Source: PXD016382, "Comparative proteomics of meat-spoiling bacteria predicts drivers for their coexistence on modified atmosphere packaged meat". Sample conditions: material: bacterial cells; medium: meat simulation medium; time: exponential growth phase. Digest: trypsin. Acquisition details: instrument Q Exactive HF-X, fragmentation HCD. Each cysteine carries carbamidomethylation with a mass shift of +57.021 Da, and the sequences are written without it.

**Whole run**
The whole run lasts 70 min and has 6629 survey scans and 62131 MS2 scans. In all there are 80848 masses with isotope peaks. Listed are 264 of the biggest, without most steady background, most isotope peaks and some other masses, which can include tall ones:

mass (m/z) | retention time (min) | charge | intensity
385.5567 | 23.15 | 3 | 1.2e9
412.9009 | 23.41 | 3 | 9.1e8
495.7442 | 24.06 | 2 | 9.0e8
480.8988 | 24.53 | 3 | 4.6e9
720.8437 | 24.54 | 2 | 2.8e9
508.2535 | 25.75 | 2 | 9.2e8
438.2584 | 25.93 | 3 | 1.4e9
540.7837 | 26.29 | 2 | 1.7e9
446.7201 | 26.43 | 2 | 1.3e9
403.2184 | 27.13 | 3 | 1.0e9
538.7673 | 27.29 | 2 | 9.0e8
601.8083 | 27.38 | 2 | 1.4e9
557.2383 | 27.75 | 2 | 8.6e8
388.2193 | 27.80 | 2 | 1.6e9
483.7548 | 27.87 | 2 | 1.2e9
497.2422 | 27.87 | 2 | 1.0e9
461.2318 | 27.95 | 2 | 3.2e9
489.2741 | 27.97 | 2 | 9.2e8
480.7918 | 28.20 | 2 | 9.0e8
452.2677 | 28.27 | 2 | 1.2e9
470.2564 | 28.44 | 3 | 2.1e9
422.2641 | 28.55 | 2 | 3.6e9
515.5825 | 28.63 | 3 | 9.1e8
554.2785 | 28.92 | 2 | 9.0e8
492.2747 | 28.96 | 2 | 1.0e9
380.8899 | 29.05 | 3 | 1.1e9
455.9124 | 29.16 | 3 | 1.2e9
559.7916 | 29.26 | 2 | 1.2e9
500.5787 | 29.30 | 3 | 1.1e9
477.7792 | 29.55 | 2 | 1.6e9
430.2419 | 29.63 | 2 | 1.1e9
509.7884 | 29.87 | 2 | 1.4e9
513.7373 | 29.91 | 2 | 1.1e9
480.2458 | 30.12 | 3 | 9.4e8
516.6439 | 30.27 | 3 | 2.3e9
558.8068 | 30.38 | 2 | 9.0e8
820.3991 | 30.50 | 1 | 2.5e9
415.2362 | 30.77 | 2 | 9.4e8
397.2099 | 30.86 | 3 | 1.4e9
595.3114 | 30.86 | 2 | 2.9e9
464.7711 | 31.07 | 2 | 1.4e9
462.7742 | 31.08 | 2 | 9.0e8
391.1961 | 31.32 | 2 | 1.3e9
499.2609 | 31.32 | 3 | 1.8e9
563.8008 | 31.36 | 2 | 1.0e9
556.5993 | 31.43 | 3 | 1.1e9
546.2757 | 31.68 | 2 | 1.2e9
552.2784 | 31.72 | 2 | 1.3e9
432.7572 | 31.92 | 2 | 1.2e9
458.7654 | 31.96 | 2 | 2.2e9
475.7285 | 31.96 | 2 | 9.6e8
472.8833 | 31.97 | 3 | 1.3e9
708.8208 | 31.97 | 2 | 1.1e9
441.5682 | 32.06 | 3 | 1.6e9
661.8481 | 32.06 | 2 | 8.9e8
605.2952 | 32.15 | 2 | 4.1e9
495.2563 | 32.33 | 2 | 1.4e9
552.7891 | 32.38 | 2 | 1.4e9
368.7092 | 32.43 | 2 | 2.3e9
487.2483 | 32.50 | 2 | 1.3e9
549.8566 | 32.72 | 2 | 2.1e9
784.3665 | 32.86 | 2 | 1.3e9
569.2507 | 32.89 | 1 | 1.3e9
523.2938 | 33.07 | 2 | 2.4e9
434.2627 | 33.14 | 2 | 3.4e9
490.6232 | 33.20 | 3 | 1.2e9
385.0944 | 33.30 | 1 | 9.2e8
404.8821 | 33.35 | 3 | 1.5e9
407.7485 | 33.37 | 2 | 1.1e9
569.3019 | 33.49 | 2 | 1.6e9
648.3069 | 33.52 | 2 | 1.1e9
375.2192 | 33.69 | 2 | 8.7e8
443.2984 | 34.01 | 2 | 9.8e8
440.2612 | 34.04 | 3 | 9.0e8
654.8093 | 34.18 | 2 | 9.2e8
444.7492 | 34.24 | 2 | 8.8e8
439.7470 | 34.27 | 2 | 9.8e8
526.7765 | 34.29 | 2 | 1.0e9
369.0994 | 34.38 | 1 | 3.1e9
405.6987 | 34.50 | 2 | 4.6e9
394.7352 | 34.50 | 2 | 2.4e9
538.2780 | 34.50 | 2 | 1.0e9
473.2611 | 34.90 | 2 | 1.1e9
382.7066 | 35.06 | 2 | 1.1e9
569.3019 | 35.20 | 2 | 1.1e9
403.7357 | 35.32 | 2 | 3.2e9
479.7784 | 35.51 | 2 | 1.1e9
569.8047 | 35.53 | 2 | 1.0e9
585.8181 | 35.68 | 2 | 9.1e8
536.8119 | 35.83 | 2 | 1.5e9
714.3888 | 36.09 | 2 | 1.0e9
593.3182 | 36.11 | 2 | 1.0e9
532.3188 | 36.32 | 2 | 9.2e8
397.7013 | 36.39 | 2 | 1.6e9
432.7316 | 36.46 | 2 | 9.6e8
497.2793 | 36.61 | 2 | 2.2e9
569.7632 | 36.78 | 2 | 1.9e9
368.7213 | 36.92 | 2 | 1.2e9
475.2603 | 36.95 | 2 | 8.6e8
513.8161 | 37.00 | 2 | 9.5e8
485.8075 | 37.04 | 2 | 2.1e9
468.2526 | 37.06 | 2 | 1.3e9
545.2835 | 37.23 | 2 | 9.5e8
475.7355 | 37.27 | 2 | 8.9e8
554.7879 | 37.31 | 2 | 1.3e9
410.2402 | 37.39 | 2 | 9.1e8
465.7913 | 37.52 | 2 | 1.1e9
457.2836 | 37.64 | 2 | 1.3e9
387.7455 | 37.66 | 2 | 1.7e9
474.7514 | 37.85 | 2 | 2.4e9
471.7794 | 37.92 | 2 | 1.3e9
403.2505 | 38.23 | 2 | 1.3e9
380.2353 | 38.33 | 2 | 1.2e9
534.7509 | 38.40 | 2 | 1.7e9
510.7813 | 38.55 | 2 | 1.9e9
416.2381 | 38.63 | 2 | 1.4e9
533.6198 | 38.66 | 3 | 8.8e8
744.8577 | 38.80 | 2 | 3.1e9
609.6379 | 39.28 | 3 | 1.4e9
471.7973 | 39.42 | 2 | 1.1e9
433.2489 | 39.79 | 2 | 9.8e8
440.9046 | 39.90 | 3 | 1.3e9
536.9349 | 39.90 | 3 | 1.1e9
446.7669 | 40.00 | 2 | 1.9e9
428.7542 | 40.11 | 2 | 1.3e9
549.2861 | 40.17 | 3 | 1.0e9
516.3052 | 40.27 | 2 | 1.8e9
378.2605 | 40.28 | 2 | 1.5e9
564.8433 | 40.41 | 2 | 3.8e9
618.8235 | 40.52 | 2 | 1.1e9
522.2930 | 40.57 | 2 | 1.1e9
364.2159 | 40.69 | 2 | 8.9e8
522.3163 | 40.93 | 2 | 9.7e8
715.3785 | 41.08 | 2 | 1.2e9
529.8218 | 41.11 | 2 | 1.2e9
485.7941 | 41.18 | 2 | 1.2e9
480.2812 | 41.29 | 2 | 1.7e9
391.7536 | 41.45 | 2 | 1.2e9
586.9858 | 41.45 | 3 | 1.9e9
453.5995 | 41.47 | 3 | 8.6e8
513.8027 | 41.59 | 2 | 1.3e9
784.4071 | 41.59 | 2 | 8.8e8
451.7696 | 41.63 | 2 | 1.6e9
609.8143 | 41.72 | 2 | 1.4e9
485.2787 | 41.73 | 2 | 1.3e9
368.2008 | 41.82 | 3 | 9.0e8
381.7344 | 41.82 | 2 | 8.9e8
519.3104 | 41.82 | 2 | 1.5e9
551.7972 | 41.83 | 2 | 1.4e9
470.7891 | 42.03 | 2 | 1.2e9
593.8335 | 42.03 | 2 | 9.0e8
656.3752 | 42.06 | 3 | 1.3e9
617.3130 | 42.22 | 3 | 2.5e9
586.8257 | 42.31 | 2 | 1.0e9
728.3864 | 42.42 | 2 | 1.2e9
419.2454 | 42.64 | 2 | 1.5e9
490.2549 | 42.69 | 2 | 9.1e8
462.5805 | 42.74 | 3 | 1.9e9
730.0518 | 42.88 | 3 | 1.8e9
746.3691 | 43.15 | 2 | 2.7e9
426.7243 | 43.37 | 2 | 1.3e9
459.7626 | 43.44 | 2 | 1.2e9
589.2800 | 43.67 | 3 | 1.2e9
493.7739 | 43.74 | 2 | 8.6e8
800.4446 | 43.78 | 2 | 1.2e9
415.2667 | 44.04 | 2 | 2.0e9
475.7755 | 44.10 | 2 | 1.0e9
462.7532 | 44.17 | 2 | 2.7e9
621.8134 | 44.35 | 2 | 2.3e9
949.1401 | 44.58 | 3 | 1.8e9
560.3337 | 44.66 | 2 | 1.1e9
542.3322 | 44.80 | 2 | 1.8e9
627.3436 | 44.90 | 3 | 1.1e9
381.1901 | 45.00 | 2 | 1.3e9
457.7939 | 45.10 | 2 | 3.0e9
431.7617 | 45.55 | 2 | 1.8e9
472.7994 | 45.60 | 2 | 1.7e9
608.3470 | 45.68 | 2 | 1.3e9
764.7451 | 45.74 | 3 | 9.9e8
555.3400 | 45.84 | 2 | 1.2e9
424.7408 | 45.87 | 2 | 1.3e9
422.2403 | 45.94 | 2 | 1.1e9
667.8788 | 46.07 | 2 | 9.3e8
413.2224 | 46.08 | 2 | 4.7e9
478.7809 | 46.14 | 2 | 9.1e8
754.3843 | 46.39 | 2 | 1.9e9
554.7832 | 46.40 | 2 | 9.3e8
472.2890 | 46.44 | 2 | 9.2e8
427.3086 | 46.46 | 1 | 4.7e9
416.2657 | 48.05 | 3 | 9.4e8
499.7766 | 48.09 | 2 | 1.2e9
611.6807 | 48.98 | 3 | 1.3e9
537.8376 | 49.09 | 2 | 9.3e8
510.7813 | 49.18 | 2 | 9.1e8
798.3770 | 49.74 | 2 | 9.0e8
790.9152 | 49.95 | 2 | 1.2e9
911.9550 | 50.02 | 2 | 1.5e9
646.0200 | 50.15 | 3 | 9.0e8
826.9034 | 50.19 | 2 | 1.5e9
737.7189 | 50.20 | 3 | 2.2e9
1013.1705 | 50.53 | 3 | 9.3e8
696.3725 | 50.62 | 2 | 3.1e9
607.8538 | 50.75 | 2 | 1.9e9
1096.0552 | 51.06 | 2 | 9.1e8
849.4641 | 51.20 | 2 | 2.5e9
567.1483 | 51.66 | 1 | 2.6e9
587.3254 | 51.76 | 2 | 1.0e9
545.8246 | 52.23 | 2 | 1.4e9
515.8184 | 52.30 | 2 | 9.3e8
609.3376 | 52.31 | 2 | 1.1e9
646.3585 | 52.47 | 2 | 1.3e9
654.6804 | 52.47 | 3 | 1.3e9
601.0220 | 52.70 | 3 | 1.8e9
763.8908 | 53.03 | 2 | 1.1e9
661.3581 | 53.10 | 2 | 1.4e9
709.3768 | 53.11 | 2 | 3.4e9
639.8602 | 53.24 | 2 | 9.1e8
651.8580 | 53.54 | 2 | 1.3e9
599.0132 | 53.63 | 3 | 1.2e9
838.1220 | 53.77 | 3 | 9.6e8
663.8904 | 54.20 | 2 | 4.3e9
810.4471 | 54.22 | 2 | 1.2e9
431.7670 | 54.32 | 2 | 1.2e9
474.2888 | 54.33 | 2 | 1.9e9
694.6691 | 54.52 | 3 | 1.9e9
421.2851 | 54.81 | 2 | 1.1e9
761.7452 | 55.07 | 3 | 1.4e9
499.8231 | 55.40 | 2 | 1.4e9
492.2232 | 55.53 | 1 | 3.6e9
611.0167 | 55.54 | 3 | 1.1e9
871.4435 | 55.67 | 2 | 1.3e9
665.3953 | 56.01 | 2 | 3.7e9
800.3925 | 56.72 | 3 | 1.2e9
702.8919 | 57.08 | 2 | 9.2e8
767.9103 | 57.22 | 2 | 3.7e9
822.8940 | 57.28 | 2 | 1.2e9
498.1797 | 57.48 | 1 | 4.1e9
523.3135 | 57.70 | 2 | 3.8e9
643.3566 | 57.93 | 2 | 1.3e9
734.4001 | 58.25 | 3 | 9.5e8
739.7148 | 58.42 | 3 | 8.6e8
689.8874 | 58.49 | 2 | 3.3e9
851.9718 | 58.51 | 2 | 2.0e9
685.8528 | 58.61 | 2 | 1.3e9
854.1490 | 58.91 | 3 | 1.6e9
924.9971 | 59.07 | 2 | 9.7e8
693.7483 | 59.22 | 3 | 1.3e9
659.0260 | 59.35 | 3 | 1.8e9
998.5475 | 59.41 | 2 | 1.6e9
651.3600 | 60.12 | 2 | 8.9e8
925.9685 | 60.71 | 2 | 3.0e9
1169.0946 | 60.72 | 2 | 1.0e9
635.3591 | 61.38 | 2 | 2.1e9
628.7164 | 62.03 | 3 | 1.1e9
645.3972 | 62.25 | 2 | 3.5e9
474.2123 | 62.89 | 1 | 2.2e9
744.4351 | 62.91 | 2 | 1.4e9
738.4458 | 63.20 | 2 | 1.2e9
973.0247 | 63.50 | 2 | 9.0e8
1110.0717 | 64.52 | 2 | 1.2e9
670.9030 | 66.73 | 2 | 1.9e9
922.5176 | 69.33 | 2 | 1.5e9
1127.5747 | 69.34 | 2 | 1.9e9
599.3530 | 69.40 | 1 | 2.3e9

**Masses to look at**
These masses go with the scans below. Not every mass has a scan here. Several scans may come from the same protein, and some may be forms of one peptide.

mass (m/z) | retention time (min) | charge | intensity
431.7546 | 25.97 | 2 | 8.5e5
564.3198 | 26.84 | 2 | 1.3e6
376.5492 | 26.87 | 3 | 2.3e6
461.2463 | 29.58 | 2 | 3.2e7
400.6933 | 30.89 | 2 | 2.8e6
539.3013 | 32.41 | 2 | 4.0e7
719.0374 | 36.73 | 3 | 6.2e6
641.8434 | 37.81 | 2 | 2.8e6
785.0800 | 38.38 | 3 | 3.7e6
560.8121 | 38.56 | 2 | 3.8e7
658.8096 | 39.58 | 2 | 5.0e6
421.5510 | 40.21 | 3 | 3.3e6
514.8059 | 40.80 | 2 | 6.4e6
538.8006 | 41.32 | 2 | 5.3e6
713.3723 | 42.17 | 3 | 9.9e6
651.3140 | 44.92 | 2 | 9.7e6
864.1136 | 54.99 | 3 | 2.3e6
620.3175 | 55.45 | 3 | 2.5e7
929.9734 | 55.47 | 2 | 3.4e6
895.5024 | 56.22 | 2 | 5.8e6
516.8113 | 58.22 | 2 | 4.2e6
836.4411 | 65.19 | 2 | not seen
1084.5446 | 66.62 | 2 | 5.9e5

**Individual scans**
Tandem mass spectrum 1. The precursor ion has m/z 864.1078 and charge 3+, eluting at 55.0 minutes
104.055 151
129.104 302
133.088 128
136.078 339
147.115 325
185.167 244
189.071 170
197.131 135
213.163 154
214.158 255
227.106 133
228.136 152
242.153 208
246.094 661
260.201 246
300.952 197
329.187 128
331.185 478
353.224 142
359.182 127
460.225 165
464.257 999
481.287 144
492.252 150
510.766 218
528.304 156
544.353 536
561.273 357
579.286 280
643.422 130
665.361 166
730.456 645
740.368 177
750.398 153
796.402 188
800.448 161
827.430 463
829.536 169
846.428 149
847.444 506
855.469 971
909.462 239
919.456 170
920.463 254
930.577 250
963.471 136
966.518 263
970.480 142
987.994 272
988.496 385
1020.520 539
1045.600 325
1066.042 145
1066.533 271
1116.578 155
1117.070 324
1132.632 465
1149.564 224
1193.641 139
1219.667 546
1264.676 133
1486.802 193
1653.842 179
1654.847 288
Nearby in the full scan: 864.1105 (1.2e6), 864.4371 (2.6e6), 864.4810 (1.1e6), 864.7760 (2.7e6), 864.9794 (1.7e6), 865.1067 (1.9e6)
Assigned peaks:
- 147.115: y1 +K
- 528.304: y4 +HLM
- 665.361: y5 +H
- 796.402: y6 +M
- 966.518: y8 +GL
- 1193.641: y10 +NL
- 1264.676: y11 +A
- 1653.842: y14 +PEY
- 827.430: y14++
- 987.994: y17++ +GTY
- 1066.042: y19++ +GV
- 1116.578: y20++ +T
- 189.071: b2 +MG
- 246.094: b3 +G
- 359.182: b4 +L
- 460.225: b5 +T
- 129.104: y1-H2O
- 919.456: b10-H2O
- 331.185: a4
- 228.136: internal GGL
- 329.187: internal GGLT
- 104.055: M immonium
- 136.078: Y immonium
- 988.496: y17++ isotope
- 1117.070: y20++ isotope
- 1654.847: y14 isotope
What it could be:
#1 MGGLTGVGTYPEYANLGLMHHLMK (0.99)
Source protein: GNAT family N-acetyltransferase (RAK27_10150, A0AAW9JU23)

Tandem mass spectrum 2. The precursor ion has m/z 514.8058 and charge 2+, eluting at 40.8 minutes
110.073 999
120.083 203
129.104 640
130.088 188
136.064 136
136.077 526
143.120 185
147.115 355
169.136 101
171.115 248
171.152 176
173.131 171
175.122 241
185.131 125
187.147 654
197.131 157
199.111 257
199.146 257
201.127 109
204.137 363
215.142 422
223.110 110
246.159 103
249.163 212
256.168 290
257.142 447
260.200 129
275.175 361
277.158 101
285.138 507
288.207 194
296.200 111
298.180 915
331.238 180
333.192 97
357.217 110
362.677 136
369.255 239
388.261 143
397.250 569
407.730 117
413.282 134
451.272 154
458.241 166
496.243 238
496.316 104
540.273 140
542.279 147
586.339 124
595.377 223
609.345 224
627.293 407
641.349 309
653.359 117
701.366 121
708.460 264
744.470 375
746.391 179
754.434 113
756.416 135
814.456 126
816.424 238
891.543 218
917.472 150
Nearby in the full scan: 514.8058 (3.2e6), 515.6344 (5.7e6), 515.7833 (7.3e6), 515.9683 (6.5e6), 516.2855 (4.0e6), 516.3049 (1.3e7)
Assigned peaks:
- 147.115: y1 +K
- 204.137: y2 +G
- 275.175: y3 +A
- 388.261: y4 +I
- 744.470: y8
- 891.543: y9 +F
- 285.138: b2 +HF
- 542.279: b5 +SGL
- 641.349: b6 +V
- 754.434: b7 +I
- 129.104: y1-H2O
- 130.088: y1-NH3
- 257.142: a2
- 357.217: internal SGLV
- 110.073: H immonium
- 120.083: F immonium
What it could be:
#1 HFSGLVIAGK (0.99)
Source protein: Haloacid dehalogenase-like hydrolase (RAK27_14195, A0AAW9KCF9)

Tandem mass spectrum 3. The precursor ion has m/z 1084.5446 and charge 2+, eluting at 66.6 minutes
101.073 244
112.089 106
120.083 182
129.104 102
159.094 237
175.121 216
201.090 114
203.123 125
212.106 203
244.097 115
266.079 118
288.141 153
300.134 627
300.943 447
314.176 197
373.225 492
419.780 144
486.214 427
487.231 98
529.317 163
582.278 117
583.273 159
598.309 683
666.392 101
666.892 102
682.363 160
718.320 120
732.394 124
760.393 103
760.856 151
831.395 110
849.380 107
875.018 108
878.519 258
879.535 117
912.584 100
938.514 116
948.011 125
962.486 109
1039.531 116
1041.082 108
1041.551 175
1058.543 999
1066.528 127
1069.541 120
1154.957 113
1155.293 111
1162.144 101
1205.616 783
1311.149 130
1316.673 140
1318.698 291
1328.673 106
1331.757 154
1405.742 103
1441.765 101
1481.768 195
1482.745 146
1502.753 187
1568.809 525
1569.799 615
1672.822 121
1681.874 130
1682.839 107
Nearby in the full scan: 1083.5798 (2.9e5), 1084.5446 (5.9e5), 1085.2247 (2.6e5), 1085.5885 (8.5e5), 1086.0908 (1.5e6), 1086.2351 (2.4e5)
Assigned peaks:
- 175.121: y1 +R
- 598.309: y4 +PYY
- 1058.543: y8
- 1205.616: y9 +F
- 1318.698: y10 +L
- 1481.768: y11 +Y
- 1568.809: y12 +S
- 1681.874: y13 +I
- 300.134: b3 +NGQ
- 486.214: b4 +W
- 962.486: b8
- 1569.799: b13
- 582.278: b5-NH3
- 831.395: b7-H2O
- 101.073: Q immonium
- 112.089: R-NH3 immonium
- 120.083: F immonium
- 159.094: W immonium
What it could be:
#1 NGQWISYLFPYSIPYYR at M+1 (0.90)
Source protein: GNAT family N-acetyltransferase (RAK27_10150, A0AAW9JU23)

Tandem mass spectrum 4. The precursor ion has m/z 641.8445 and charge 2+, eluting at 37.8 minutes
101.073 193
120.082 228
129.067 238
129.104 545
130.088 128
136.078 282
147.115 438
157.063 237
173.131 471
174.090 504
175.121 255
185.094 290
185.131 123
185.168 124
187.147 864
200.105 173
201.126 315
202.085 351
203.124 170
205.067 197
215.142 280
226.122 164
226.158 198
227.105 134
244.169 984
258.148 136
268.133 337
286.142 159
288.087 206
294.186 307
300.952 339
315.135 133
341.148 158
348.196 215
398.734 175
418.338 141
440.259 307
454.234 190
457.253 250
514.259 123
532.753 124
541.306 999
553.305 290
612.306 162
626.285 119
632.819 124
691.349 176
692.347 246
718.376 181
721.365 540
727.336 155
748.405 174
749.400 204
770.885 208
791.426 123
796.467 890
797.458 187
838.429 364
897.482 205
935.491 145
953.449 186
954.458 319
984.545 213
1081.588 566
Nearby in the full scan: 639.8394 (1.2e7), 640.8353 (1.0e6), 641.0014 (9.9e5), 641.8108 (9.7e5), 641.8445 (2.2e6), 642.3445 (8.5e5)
Assigned peaks:
- 147.115: y1 +K
- 244.169: y2 +P
- 796.467: y7
- 398.734: y7++
- 984.545: y9 +ST
- 541.306: y10++ +P
- 202.085: b2 +NS
- 129.104: y1-H2O
- 130.088: y1-NH3
- 226.158: y2-H2O
- 440.259: y8-H2O++
- 174.090: a2
- 268.133: internal PST-H2O
- 286.142: internal PST
- 341.148: internal PQD
- 454.234: internal PQDI
- 553.305: internal PQDIV
- 626.285: internal PSTPQD
- 101.073: Q immonium
What it could be:
#1 NSPSTPQDIVPK (0.85)
#2 another sequence or form (0.15)
Source protein: NlpC/P60 domain-containing protein (RAK27_02750, A0AAW9JQH1)

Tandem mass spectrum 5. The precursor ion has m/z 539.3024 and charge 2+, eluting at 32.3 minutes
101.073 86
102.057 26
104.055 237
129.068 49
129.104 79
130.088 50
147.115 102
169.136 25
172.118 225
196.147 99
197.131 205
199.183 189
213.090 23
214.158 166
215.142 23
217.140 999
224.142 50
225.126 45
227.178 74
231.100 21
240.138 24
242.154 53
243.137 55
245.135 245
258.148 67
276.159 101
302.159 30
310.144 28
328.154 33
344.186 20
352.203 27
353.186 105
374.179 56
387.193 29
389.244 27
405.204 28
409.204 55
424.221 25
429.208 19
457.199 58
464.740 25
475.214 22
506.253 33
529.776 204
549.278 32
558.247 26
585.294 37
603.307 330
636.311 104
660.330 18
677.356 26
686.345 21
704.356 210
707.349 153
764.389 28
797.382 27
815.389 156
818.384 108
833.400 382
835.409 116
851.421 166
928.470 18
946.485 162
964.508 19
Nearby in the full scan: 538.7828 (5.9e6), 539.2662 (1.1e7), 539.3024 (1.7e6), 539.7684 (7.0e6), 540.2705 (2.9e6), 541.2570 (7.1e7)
Assigned peaks:
- 147.115: y1 +K
- 677.356: y7
- 764.389: y8 +S
- 851.421: y9 +S
- 964.508: y10 +L
- 227.178: b2 +LL
- 129.104: y1-H2O
- 130.088: y1-NH3
- 660.330: y7-NH3
- 199.183: a2
What it could be:
#1 LLSSSASDVAK (0.85)
#2 another sequence or form (0.15)
Source protein: Haloacid dehalogenase-like hydrolase (RAK27_14195, A0AAW9KCF9)
Looks chimeric with: MLETPTEEK, 2+, precursor 539.27. Ions: b2 245.135, y2 276.159, b3 374.179, y3 405.204, y4 506.253, y5 603.307, y6 704.356, y7 833.400, y8 946.485

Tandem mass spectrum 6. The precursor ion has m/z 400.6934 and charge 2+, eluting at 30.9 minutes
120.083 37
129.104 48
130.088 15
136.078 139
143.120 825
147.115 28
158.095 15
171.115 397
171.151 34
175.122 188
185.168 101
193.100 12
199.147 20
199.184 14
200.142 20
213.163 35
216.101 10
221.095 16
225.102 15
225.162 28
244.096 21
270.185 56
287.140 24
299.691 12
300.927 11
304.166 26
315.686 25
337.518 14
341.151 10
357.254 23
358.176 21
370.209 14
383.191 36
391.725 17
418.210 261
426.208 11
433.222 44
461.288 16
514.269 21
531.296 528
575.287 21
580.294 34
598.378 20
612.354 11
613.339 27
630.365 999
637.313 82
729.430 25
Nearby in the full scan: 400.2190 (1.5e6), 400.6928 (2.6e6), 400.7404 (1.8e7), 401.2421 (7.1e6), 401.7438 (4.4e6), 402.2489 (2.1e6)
Assigned peaks:
- 175.122: y1 +R
- 433.222: y4 +GNS
- 580.294: y5 +F
- 637.313: y6 +G
- 221.095: b2 +YG
- 158.095: y1-NH3
- 193.100: a2
- 120.083: F immonium
- 136.078: Y immonium
What it could be:
#1 YGFGNSR (0.90)
Source protein: NlpC/P60 domain-containing protein (RAK27_02750, A0AAW9JQH1)
Looks chimeric with: AVVLNER, 2+, precursor 400.74. Ions: b2 171.115, b3 270.185, y2 304.166, y3 418.210, y4 531.296, y5 630.365

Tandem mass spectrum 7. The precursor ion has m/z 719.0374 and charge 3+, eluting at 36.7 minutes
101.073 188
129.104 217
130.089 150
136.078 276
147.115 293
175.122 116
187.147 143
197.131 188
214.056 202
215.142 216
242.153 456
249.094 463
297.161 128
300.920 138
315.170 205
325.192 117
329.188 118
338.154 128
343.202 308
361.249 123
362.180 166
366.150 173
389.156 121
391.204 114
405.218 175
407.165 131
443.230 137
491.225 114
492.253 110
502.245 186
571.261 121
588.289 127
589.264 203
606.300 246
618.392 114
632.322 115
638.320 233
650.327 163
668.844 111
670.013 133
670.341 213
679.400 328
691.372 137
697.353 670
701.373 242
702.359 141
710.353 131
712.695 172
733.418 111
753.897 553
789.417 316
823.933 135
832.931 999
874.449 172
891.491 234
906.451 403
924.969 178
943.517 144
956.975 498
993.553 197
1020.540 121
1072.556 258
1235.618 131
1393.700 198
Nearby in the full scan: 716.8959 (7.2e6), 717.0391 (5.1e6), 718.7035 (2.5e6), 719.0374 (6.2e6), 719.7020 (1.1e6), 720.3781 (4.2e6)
Assigned peaks:
- 147.115: y1 +K
- 361.249: y3 +TI
- 618.392: y5 +KE
- 733.418: y6 +D
- 891.491: y8 +SA
- 1020.540: y9 +E
- 1235.618: y11 +SQ
- 668.844: y12++ +T
- 1393.700: y13 +G
- 697.353: y13++
- 753.897: y14++ +I
- 789.417: y15++ +A
- 832.931: y16++ +S
- 906.451: y17++ +M[Oxidation]
- 956.975: y18++ +T
- 638.320: y18+++
- 242.153: b3 +GAL
- 343.202: b4 +T
- 129.104: y1-H2O
- 130.089: y1-NH3
- 823.933: y16-H2O++
- 874.449: y17-CH4SO++
- 325.192: b4-H2O
- 101.073: a2
- 712.695: precursor-H2O+++
- 187.147: internal LT-CO
- 197.131: internal LT-H2O
- 215.142: internal LT
- 249.094: internal TM[Oxidation]
- 315.170: internal ADK
- 329.188: internal SAIG
- 362.180: internal LTM[Oxidation]
- 407.165: internal TM[Oxidation]SA
What it could be:
#1 GALTM[Oxidation]SAIGTSQESADKETIK at M+1 (0.99)
Source protein: Haloacid dehalogenase-like hydrolase (RAK27_14195, A0AAW9KCF9)

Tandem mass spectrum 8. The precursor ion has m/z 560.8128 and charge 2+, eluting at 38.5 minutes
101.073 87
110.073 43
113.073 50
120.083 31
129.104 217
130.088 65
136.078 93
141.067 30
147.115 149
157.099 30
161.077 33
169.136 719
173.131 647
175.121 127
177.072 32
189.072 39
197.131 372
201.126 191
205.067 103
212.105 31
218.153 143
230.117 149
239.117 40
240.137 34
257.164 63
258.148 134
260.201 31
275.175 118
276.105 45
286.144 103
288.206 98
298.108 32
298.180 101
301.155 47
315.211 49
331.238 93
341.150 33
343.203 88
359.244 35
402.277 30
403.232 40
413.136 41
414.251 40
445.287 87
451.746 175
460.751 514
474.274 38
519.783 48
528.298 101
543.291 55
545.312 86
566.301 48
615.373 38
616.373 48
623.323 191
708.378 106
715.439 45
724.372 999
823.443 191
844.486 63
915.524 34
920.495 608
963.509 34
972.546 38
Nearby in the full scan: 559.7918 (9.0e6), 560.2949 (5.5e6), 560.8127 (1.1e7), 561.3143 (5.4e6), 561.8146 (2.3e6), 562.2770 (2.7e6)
Assigned peaks:
- 175.121: y1 +R
- 403.232: y3 +VE
- 566.301: y4 +Y
- 623.323: y5 +G
- 724.372: y6 +T
- 823.443: y7 +V
- 920.495: y8 +P
- 460.751: y8++
- 201.126: b2 +TV
- 298.180: b3 +P
- 451.746: y8-H2O++
- 173.131: a2
- 169.136: internal VP-CO
- 197.131: internal VP
- 240.137: internal VTG-H2O
- 258.148: internal VTG
- 136.078: Y immonium
What it could be:
#1 TVPVTGYVER (0.99)
Source protein: GNAT family N-acetyltransferase (RAK27_10150, A0AAW9JU23)

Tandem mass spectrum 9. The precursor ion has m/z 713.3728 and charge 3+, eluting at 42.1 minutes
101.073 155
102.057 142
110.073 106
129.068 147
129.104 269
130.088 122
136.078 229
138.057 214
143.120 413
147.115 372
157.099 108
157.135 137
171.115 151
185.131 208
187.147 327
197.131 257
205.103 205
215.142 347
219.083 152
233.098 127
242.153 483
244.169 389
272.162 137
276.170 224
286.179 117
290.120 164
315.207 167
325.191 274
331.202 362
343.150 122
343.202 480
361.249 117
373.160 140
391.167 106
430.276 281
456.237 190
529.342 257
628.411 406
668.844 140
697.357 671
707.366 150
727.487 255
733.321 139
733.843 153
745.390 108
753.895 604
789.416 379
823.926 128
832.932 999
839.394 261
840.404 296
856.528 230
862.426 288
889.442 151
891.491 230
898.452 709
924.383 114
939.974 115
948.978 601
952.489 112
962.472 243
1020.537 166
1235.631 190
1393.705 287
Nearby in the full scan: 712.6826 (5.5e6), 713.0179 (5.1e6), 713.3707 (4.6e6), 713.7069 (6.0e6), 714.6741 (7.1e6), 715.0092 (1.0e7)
Assigned peaks:
- 147.115: y1 +K
- 361.249: y3 +TI
- 891.491: y8
- 1020.537: y9 +E
- 1235.631: y11 +SQ
- 668.844: y12++ +T
- 1393.705: y13 +G
- 697.357: y13++
- 753.895: y14++ +I
- 789.416: y15++ +A
- 832.932: y16++ +S
- 898.452: y17++ +M
- 948.978: y18++ +T
- 129.068: b2 +GA
- 242.153: b3 +L
- 343.202: b4 +T
- 129.104: y1-H2O
- 130.088: y1-NH3
- 823.926: y16-H2O++
- 889.442: y17-H2O++
- 939.974: y18-H2O++
- 325.191: b4-H2O
- 456.237: b5-H2O
- 101.073: a2
- 315.207: a4
- 707.366: precursor-H2O+++
- 143.120: internal IG-CO
- 157.135: internal AL-CO
- 171.115: internal IG
- 185.131: internal AL
- 187.147: internal LT-CO
- 197.131: internal LT-H2O
- 205.103: internal TM-CO
- 215.142: internal LT
- 219.083: internal MS
- 233.098: internal TM
- 272.162: internal SAI
- 286.179: internal ALT
- 290.120: internal MSA
- 391.167: internal TMSA
- 102.057: E immonium
What it could be:
#1 GALTMSAIGTSQESADKETIK (0.99)
Source protein: Haloacid dehalogenase-like hydrolase (RAK27_14195, A0AAW9KCF9)
Looks chimeric with: YYHECGLNNEEVVVVSPK, 3+, precursor 712.68. Ions: y2 244.169, y3 331.202, y5 529.342, y6 628.411, y8 856.528

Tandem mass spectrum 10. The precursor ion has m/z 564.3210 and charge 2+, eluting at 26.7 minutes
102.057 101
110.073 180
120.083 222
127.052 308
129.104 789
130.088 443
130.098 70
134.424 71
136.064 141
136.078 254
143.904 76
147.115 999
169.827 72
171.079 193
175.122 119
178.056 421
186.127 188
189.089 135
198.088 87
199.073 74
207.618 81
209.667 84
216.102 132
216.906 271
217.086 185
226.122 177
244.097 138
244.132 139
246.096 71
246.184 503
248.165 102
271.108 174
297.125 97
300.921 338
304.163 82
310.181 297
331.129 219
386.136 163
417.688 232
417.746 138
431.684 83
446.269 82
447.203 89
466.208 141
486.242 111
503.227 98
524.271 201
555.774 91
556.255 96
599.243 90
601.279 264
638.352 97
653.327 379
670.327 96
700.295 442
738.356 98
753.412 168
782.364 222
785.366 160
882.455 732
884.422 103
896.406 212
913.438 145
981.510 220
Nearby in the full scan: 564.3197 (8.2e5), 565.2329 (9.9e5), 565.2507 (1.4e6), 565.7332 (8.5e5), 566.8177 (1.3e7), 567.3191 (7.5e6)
Assigned peaks:
- 147.115: y1 +K
- 246.184: y2 +V
- 446.269: y4 +AE
- 216.102: b2 +NT
- 486.242: b4 +RN
- 753.412: b7 +PVA
- 882.455: b8 +E
- 981.510: b9 +V
- 129.104: y1-H2O
- 130.088: y1-NH3
- 198.088: b2-H2O
- 199.073: b2-NH3
- 102.057: E immonium
What it could be:
#1 NTRNPVAEVK (0.90)
Source protein: Haloacid dehalogenase-like hydrolase (RAK27_14195, A0AAW9KCF9)

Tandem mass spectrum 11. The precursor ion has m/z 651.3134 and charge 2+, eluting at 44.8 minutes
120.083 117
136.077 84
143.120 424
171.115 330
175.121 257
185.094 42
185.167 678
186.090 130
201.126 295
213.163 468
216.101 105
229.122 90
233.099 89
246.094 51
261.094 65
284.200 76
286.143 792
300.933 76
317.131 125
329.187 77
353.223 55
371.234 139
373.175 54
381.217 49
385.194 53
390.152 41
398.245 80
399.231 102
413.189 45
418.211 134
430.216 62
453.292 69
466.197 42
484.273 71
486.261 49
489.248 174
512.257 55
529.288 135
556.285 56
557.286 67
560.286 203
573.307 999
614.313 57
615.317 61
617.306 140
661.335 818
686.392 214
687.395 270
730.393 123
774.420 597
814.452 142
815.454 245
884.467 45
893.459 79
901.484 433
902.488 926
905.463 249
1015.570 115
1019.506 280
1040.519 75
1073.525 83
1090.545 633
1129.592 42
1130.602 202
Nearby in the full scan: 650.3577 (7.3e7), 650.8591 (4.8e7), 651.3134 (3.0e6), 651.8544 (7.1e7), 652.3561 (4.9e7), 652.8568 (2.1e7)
Assigned peaks:
- 175.121: y1 +R
- 617.306: y5
- 730.393: y6 +I
- 893.459: y7 +Y
- 1040.519: y8 +F
- 261.094: b2 +EM
- 512.257: y8-NH3++
- 390.152: b3-H2O
- 233.099: a2
- 120.083: F immonium
- 136.077: Y immonium
What it could be:
#1 EMFYINQEAR at M+1 (0.85)
#2 another sequence or form (0.15)
Source protein: GNAT family N-acetyltransferase (RAK27_10150, A0AAW9JU23)

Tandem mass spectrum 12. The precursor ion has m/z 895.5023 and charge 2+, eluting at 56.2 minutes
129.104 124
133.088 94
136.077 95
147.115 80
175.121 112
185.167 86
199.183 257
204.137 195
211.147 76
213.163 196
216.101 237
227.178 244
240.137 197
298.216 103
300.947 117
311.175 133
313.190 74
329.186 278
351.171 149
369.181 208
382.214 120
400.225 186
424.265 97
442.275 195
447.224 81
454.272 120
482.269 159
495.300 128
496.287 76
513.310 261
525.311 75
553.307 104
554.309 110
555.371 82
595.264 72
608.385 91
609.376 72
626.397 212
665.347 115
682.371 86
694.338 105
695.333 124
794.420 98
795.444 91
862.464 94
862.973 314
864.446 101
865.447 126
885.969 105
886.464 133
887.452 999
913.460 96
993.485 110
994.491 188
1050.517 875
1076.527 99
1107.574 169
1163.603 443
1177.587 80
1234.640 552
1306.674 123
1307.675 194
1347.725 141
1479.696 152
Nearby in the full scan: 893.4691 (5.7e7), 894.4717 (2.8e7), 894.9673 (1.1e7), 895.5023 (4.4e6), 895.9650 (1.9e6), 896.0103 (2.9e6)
Assigned peaks:
- 175.121: y1 +R
- 887.452: y7
- 1050.517: y8 +Y
- 1163.603: y9 +I
- 1234.640: y10 +A
- 1347.725: y11 +L
- 227.178: b2 +LI
- 442.275: b4 +SQ
- 626.397: b6 +LA
- 424.265: b4-H2O
- 608.385: b6-H2O
- 199.183: a2
- 298.216: internal LAI
- 311.175: internal ISQ-H2O
- 313.190: internal QLA
- 329.186: internal ISQ
- 400.225: internal SQLA
- 136.077: Y immonium
What it could be:
#1 LISQLAIYPCEVNIR at M+1 (0.99)
Source protein: GNAT family N-acetyltransferase (RAK27_10150, A0AAW9JU23)

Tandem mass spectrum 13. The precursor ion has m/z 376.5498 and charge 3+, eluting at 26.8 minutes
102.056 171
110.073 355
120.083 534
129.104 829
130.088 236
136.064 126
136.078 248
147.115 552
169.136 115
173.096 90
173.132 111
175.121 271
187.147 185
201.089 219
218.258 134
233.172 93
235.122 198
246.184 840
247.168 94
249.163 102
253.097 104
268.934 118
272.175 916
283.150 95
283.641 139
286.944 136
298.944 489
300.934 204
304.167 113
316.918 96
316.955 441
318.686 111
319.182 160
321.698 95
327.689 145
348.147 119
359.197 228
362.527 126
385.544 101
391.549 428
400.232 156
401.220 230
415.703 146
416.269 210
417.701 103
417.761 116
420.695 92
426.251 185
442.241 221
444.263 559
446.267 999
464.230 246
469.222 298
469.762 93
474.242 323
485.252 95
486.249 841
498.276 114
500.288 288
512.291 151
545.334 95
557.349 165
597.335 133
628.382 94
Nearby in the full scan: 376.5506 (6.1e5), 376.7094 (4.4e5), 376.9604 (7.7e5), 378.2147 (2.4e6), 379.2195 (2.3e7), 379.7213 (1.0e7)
Same neutral mass as scan 10, in a different charge state and at about the same time. The peaks in common include that scan's b4, y1, y2 and y4.
Assigned peaks:
- 147.115: y1 +K
- 246.184: y2 +V
- 446.267: y4 +AE
- 545.334: y5 +V
- 321.698: y6++ +P
- 486.249: b4
- 129.104: y1-H2O
- 130.088: y1-NH3
- 469.222: b4-NH3
- 283.150: b5-H2O++
- 283.641: b5-NH3++
- 102.056: E immonium
What it could be:
#1 NTRNPVAEVK (0.90)
Source protein: Haloacid dehalogenase-like hydrolase (RAK27_14195, A0AAW9KCF9)

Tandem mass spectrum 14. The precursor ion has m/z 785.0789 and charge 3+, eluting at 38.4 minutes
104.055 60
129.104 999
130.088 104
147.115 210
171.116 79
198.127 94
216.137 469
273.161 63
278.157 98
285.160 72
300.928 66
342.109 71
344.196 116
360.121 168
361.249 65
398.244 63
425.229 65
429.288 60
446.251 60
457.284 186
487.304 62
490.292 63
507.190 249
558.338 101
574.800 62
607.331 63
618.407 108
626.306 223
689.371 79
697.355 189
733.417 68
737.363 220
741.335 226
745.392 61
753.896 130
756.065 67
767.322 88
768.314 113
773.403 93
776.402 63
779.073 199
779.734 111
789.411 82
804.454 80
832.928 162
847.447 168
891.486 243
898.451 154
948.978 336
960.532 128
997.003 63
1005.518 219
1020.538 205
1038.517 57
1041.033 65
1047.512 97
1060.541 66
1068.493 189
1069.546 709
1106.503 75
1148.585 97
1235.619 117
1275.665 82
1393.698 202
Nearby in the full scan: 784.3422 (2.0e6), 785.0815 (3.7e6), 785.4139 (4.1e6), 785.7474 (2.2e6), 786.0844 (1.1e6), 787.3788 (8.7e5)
Against scan 9, this peptide measures about 215.12 Da heavier. Recurring here: scan 9's y11, y13, y13++, y14++, y15++, y16++, y17++ and y18++.
Assigned peaks:
- 147.115: y1 +K
- 361.249: y3 +TI
- 490.292: y4 +E
- 733.417: y6 +DK
- 804.454: y7 +A
- 891.486: y8 +S
- 446.251: y8++
- 1020.538: y9 +E
- 1148.585: y10 +Q
- 574.800: y10++
- 1235.619: y11 +S
- 1393.698: y13 +GT
- 697.355: y13++
- 753.896: y14++ +I
- 789.411: y15++ +A
- 832.928: y16++ +S
- 898.451: y17++ +M
- 948.978: y18++ +T
- 1005.518: y19++ +L
- 1041.033: y20++ +A
- 1069.546: y21++ +G
- 756.065: y22+++ +K
- 216.137: b2 +SK
- 273.161: b3 +G
- 344.196: b4 +A
- 457.284: b5 +L
- 558.338: b6 +T
- 689.371: b7 +M
- 776.402: b8 +S
- 847.447: b9 +A
- 960.532: b10 +I
- 1047.512: b21++
- 129.104: y1-H2O
- 130.088: y1-NH3
- 745.392: y14-NH3++
- 997.003: y19-NH3++
- 1060.541: y21-H2O++
- 198.127: b2-H2O
- 1038.517: b21-H2O++
- 429.288: a5
- 779.073: precursor-H2O+++
- 171.116: internal IG
- 104.055: M immonium
What it could be:
#1 SKGALTMSAIGTSQESADKETIK (0.99)
Source protein: Haloacid dehalogenase-like hydrolase (RAK27_14195, A0AAW9KCF9)

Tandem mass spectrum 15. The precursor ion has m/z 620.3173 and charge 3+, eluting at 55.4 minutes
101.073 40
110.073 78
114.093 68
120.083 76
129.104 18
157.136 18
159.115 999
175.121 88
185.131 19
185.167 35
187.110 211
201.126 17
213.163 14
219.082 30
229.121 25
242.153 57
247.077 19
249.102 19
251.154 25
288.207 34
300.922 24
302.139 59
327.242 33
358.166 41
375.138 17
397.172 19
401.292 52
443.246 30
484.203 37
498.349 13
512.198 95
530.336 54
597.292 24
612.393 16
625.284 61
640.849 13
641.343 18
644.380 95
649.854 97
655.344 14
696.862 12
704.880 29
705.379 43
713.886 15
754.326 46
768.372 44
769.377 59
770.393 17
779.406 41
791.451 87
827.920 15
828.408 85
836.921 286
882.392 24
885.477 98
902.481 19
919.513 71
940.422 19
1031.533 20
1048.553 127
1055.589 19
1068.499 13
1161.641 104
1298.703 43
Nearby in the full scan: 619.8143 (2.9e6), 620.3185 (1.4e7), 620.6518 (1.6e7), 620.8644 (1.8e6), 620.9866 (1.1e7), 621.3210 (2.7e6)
Assigned peaks:
- 175.121: y1 +R
- 288.207: y2 +L
- 401.292: y3 +L
- 530.336: y4 +E
- 644.380: y5 +N
- 791.451: y6 +F
- 919.513: y7 +Q
- 1048.553: y8 +E
- 1161.641: y9 +L
- 1298.703: y10 +H
- 649.854: y10++
- 713.886: y11++ +Q
- 779.406: y12++ +M
- 836.921: y13++ +D
- 187.110: b2 +SV
- 302.139: b3 +D
- 1068.499: b9
- 902.481: y7-NH3
- 1031.533: y8-NH3
- 640.849: y10-H2O++
- 641.343: y10-NH3++
- 704.880: y11-H2O++
- 705.379: y11-NH3++
- 827.920: y13-H2O++
- 828.408: y13-NH3++
- 159.115: a2
- 219.082: internal DM-CO
- 247.077: internal DM
- 251.154: internal HL
- 375.138: internal DMQ
- 397.172: internal MQH
- 512.198: internal DMQH
- 101.073: Q immonium
- 110.073: H immonium
- 120.083: F immonium
What it could be:
#1 SVDMQHLEQFNELLR (0.99)
Source protein: GNAT family N-acetyltransferase (RAK27_10150, A0AAW9JU23)

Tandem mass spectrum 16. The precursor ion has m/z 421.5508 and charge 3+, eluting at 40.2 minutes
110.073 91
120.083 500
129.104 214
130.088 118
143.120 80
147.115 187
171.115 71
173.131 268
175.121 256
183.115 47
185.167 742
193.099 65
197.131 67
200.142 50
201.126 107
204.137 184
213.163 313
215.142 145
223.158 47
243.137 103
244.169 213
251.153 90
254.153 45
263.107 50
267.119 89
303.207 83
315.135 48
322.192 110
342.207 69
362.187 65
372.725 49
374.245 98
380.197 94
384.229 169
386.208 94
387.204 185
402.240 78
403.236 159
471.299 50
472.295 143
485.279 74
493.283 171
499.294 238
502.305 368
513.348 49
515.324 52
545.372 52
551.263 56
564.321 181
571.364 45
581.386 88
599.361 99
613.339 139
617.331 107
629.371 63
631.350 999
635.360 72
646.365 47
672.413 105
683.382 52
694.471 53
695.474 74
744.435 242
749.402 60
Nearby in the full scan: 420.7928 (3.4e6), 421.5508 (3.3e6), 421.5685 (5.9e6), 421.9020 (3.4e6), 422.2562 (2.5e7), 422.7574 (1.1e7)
Assigned peaks: none made
What it could be: no peptide assigned

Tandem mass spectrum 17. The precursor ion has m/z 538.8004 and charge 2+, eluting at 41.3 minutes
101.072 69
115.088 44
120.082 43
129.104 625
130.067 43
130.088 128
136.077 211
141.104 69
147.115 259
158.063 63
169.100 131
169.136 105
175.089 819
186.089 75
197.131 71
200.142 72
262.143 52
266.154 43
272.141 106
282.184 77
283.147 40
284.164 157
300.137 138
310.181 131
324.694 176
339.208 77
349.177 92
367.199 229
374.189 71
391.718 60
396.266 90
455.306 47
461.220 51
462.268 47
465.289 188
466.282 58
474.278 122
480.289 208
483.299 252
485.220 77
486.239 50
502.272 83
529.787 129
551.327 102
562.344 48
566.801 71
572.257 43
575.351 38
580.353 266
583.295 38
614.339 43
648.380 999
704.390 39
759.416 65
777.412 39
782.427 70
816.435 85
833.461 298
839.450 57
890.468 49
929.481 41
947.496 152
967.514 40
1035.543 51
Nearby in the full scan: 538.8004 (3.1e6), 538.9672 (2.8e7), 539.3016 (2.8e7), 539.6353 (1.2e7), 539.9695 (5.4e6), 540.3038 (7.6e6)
Assigned peaks:
- 147.115: y1 +K
- 262.143: y2 +D
- 349.177: y3 +S
- 462.268: y4 +I
- 575.351: y5 +I
- 704.390: y6 +E
- 890.468: y7 +W
- 947.496: y8 +G
- 614.339: b5
- 929.481: b8 +ISD
- 129.104: y1-H2O
- 130.088: y1-NH3
- 169.100: b2-NH3
- 529.787: precursor-NH3++
What it could be:
#1 KGWEIISDK at M+1 (0.90)
Source protein: GNAT family N-acetyltransferase (RAK27_10150, A0AAW9JU23)

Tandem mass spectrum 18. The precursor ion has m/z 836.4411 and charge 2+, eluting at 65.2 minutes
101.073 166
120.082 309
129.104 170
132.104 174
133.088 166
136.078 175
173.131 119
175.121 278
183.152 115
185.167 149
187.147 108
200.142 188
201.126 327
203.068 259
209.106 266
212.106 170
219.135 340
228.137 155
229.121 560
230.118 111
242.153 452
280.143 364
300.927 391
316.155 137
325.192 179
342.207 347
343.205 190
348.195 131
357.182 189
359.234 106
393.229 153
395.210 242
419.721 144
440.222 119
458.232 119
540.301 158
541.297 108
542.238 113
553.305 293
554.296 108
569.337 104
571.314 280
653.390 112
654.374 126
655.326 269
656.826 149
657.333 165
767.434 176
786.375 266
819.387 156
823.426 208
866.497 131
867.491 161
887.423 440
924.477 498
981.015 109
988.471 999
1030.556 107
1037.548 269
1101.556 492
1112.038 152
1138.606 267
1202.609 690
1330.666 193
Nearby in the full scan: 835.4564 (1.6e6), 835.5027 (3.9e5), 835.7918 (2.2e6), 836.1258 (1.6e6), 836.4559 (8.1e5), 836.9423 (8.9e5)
Assigned peaks:
- 175.121: y1 +R
- 395.210: y3 +GY
- 655.326: y5 +LM[Oxidation]
- 786.375: y6 +M
- 887.423: y7 +T
- 988.471: y8 +T
- 1101.556: y9 +L
- 1202.609: y10 +T
- 1330.666: y11 +Q
- 229.121: b2 +LD
- 342.207: b3 +I
- 571.314: b5 +QT
- 823.426: y7-CH4SO
- 924.477: y8-CH4SO
- 1138.606: y10-CH4SO
- 656.826: y11-H2O++
- 553.305: b5-H2O
- 767.434: b7-H2O
- 201.126: a2
- 212.106: internal QT-H2O
- 230.118: internal QT
- 242.153: internal IQ
- 357.182: internal DIQ
- 458.232: internal DIQT
- 101.073: Q immonium
- 136.078: Y immonium
- 657.333: y11-H2O++ isotope
What it could be:
#1 LDIQTLTTMLM[Oxidation]GYR (0.85)
#2 IDIQTLTTMLM[Oxidation]GYR (0.10)
Source protein: GNAT family N-acetyltransferase (RAK27_10150, A0AAW9JU23)

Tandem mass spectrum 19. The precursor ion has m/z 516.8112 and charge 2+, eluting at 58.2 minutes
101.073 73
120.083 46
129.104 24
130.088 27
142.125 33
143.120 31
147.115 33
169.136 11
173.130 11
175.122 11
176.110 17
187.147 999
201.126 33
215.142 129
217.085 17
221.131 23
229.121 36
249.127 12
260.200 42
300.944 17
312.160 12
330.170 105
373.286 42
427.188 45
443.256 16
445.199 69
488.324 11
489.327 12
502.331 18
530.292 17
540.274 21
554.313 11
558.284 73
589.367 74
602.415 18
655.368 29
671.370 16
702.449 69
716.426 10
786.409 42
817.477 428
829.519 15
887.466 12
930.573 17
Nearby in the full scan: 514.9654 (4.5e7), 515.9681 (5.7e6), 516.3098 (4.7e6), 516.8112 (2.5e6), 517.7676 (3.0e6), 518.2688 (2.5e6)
Assigned peaks: none made
What it could be: no confident match

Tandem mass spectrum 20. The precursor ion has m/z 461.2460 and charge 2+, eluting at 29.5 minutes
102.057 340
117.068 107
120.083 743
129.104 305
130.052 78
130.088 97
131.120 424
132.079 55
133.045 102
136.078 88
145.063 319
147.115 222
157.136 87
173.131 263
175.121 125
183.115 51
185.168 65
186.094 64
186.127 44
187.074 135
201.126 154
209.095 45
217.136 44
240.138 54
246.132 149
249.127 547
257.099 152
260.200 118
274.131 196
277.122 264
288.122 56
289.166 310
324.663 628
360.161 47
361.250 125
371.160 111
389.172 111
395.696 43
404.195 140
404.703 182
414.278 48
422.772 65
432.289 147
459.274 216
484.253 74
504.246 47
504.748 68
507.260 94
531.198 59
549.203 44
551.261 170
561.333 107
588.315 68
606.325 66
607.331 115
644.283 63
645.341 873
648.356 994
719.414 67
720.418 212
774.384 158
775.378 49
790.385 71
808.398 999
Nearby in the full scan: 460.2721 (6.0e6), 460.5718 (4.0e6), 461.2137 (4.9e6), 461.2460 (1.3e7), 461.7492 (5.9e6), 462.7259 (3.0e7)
Assigned peaks:
- 147.115: y1 +K
- 260.200: y2 +L
- 361.250: y3 +T
- 432.289: y4 +A
- 561.333: y5 +E
- 808.398: y7 +CS
- 404.703: y7++
- 775.378: b7
- 129.104: y1-H2O
- 130.088: y1-NH3
- 414.278: y4-H2O
- 790.385: y7-H2O
- 395.696: y7-H2O++
- 644.283: b6-H2O
- 246.132: a2
- 288.122: internal SEA
- 389.172: internal SEAT
- 102.057: E immonium
- 133.045: C(cam) immonium
What it could be:
#1 ICSEATLK (0.99)
Source protein: Haloacid dehalogenase-like hydrolase (RAK27_14195, A0AAW9KCF9)
Looks chimeric with: FEGEGGAVR, 2+, precursor 461.23. Ions: y1 175.121, b2 277.122, y5 459.274, y6 588.315, y7 645.341, y8 774.384

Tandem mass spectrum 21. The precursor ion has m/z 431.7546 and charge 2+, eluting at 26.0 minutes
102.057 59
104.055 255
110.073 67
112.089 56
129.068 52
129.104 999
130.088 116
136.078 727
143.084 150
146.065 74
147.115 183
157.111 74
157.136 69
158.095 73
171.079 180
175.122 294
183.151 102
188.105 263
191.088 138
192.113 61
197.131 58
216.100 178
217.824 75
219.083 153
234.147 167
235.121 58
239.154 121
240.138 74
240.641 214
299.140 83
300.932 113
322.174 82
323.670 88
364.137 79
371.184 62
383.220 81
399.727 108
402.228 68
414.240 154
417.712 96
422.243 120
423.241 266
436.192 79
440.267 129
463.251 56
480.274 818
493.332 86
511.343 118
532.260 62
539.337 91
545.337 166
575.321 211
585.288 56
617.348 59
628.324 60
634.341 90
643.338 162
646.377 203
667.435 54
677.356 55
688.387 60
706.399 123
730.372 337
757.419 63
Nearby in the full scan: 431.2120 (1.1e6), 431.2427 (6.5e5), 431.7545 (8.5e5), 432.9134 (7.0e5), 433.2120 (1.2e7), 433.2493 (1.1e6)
Assigned peaks: none made
What it could be: no reliable match

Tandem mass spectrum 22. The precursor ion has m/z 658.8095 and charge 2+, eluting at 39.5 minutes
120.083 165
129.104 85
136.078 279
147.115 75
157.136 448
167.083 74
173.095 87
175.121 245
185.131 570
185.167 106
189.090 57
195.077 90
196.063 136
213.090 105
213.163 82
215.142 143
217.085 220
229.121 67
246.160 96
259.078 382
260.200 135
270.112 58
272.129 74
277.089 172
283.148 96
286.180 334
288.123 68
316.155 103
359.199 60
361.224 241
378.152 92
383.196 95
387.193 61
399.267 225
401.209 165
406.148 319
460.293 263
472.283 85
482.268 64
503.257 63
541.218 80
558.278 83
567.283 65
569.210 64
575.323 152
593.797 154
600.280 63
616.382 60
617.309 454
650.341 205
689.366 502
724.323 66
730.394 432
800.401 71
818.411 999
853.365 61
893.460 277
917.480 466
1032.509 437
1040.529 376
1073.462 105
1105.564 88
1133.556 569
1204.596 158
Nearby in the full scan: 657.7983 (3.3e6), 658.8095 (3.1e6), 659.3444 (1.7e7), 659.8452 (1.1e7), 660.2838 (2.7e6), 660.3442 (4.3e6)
Assigned peaks:
- 175.121: y1 +R
- 246.160: y2 +A
- 617.309: y5 +NQE
- 730.394: y6 +I
- 893.460: y7 +Y
- 1040.529: y8 +F
- 277.089: b2 +EM[Oxidation]
- 600.280: y5-NH3
- 213.090: b2-CH4SO
- 259.078: b2-H2O
- 406.148: b3-H2O
- 569.210: b4-H2O
- 120.083: F immonium
- 136.078: Y immonium
What it could be:
#1 EM[Oxidation]FYINQEAR (0.99)
Source protein: GNAT family N-acetyltransferase (RAK27_10150, A0AAW9JU23)
Looks chimeric with: LATDVENDVSVR, 2+, precursor 659.34. Ions: b2 185.131, b3 286.180, y3 361.224, b4 401.209, y4 460.293, y5 575.323, y6 689.366, y7 818.411, y8 917.480, y9 1032.509, y10 1133.556, y11 1204.596

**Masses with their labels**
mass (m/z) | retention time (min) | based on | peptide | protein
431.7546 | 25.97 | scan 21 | not assigned | -
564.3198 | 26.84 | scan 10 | NTRNPVAEVK | Haloacid dehalogenase-like hydrolase (A0AAW9KCF9)
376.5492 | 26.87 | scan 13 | NTRNPVAEVK | Haloacid dehalogenase-like hydrolase (A0AAW9KCF9)
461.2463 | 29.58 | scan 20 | ICSEATLK | Haloacid dehalogenase-like hydrolase (A0AAW9KCF9)
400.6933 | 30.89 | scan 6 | YGFGNSR | NlpC/P60 domain-containing protein (A0AAW9JQH1)
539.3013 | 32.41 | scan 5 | LLSSSASDVAK | Haloacid dehalogenase-like hydrolase (A0AAW9KCF9)
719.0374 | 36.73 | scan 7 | GALTM[Oxidation]SAIGTSQESADKETIK at M+1 | Haloacid dehalogenase-like hydrolase (A0AAW9KCF9)
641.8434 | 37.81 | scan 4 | NSPSTPQDIVPK | NlpC/P60 domain-containing protein (A0AAW9JQH1)
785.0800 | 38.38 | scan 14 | SKGALTMSAIGTSQESADKETIK | Haloacid dehalogenase-like hydrolase (A0AAW9KCF9)
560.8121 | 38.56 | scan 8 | TVPVTGYVER | GNAT family N-acetyltransferase (A0AAW9JU23)
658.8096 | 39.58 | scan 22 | EM[Oxidation]FYINQEAR | GNAT family N-acetyltransferase (A0AAW9JU23)
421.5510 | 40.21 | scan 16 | not assigned | -
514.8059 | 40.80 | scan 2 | HFSGLVIAGK | Haloacid dehalogenase-like hydrolase (A0AAW9KCF9)
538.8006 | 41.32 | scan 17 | KGWEIISDK at M+1 | GNAT family N-acetyltransferase (A0AAW9JU23)
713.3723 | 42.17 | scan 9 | GALTMSAIGTSQESADKETIK | Haloacid dehalogenase-like hydrolase (A0AAW9KCF9)
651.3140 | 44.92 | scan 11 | EMFYINQEAR at M+1 | GNAT family N-acetyltransferase (A0AAW9JU23)
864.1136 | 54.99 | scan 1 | MGGLTGVGTYPEYANLGLMHHLMK | GNAT family N-acetyltransferase (A0AAW9JU23)
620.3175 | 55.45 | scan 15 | SVDMQHLEQFNELLR | GNAT family N-acetyltransferase (A0AAW9JU23)
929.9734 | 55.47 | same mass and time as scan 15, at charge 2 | SVDMQHLEQFNELLR | GNAT family N-acetyltransferase (A0AAW9JU23)
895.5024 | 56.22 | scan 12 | LISQLAIYPCEVNIR at M+1 | GNAT family N-acetyltransferase (A0AAW9JU23)
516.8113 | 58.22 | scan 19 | not assigned | -
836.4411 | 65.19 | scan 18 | LDIQTLTTMLM[Oxidation]GYR | GNAT family N-acetyltransferase (A0AAW9JU23)
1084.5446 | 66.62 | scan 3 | NGQWISYLFPYSIPYYR at M+1 | GNAT family N-acetyltransferase (A0AAW9JU23)

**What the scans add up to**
- Scans 1, 3, 8, 11, 12, 15, 17, 18 and 22: 8 peptides of GNAT family N-acetyltransferase (RAK27_10150, A0AAW9JU23). These scans cover residues 14-28, 70-84, 90-113, 122-138, 140-148, 161-170, 241-250 and 357-370 of its 406 residues.
- Scans 2, 5, 7, 9, 10, 13, 14 and 20: 6 peptides of Haloacid dehalogenase-like hydrolase (RAK27_14195, A0AAW9KCF9). These scans cover residues 5-15, 96-105, 137-144, 179-188 and 240-262 of its 315 residues.
- Scans 4 and 6: 2 peptides of NlpC/P60 domain-containing protein (RAK27_02750, A0AAW9JQH1). These scans cover residues 23-34 and 153-159 of its 263 residues.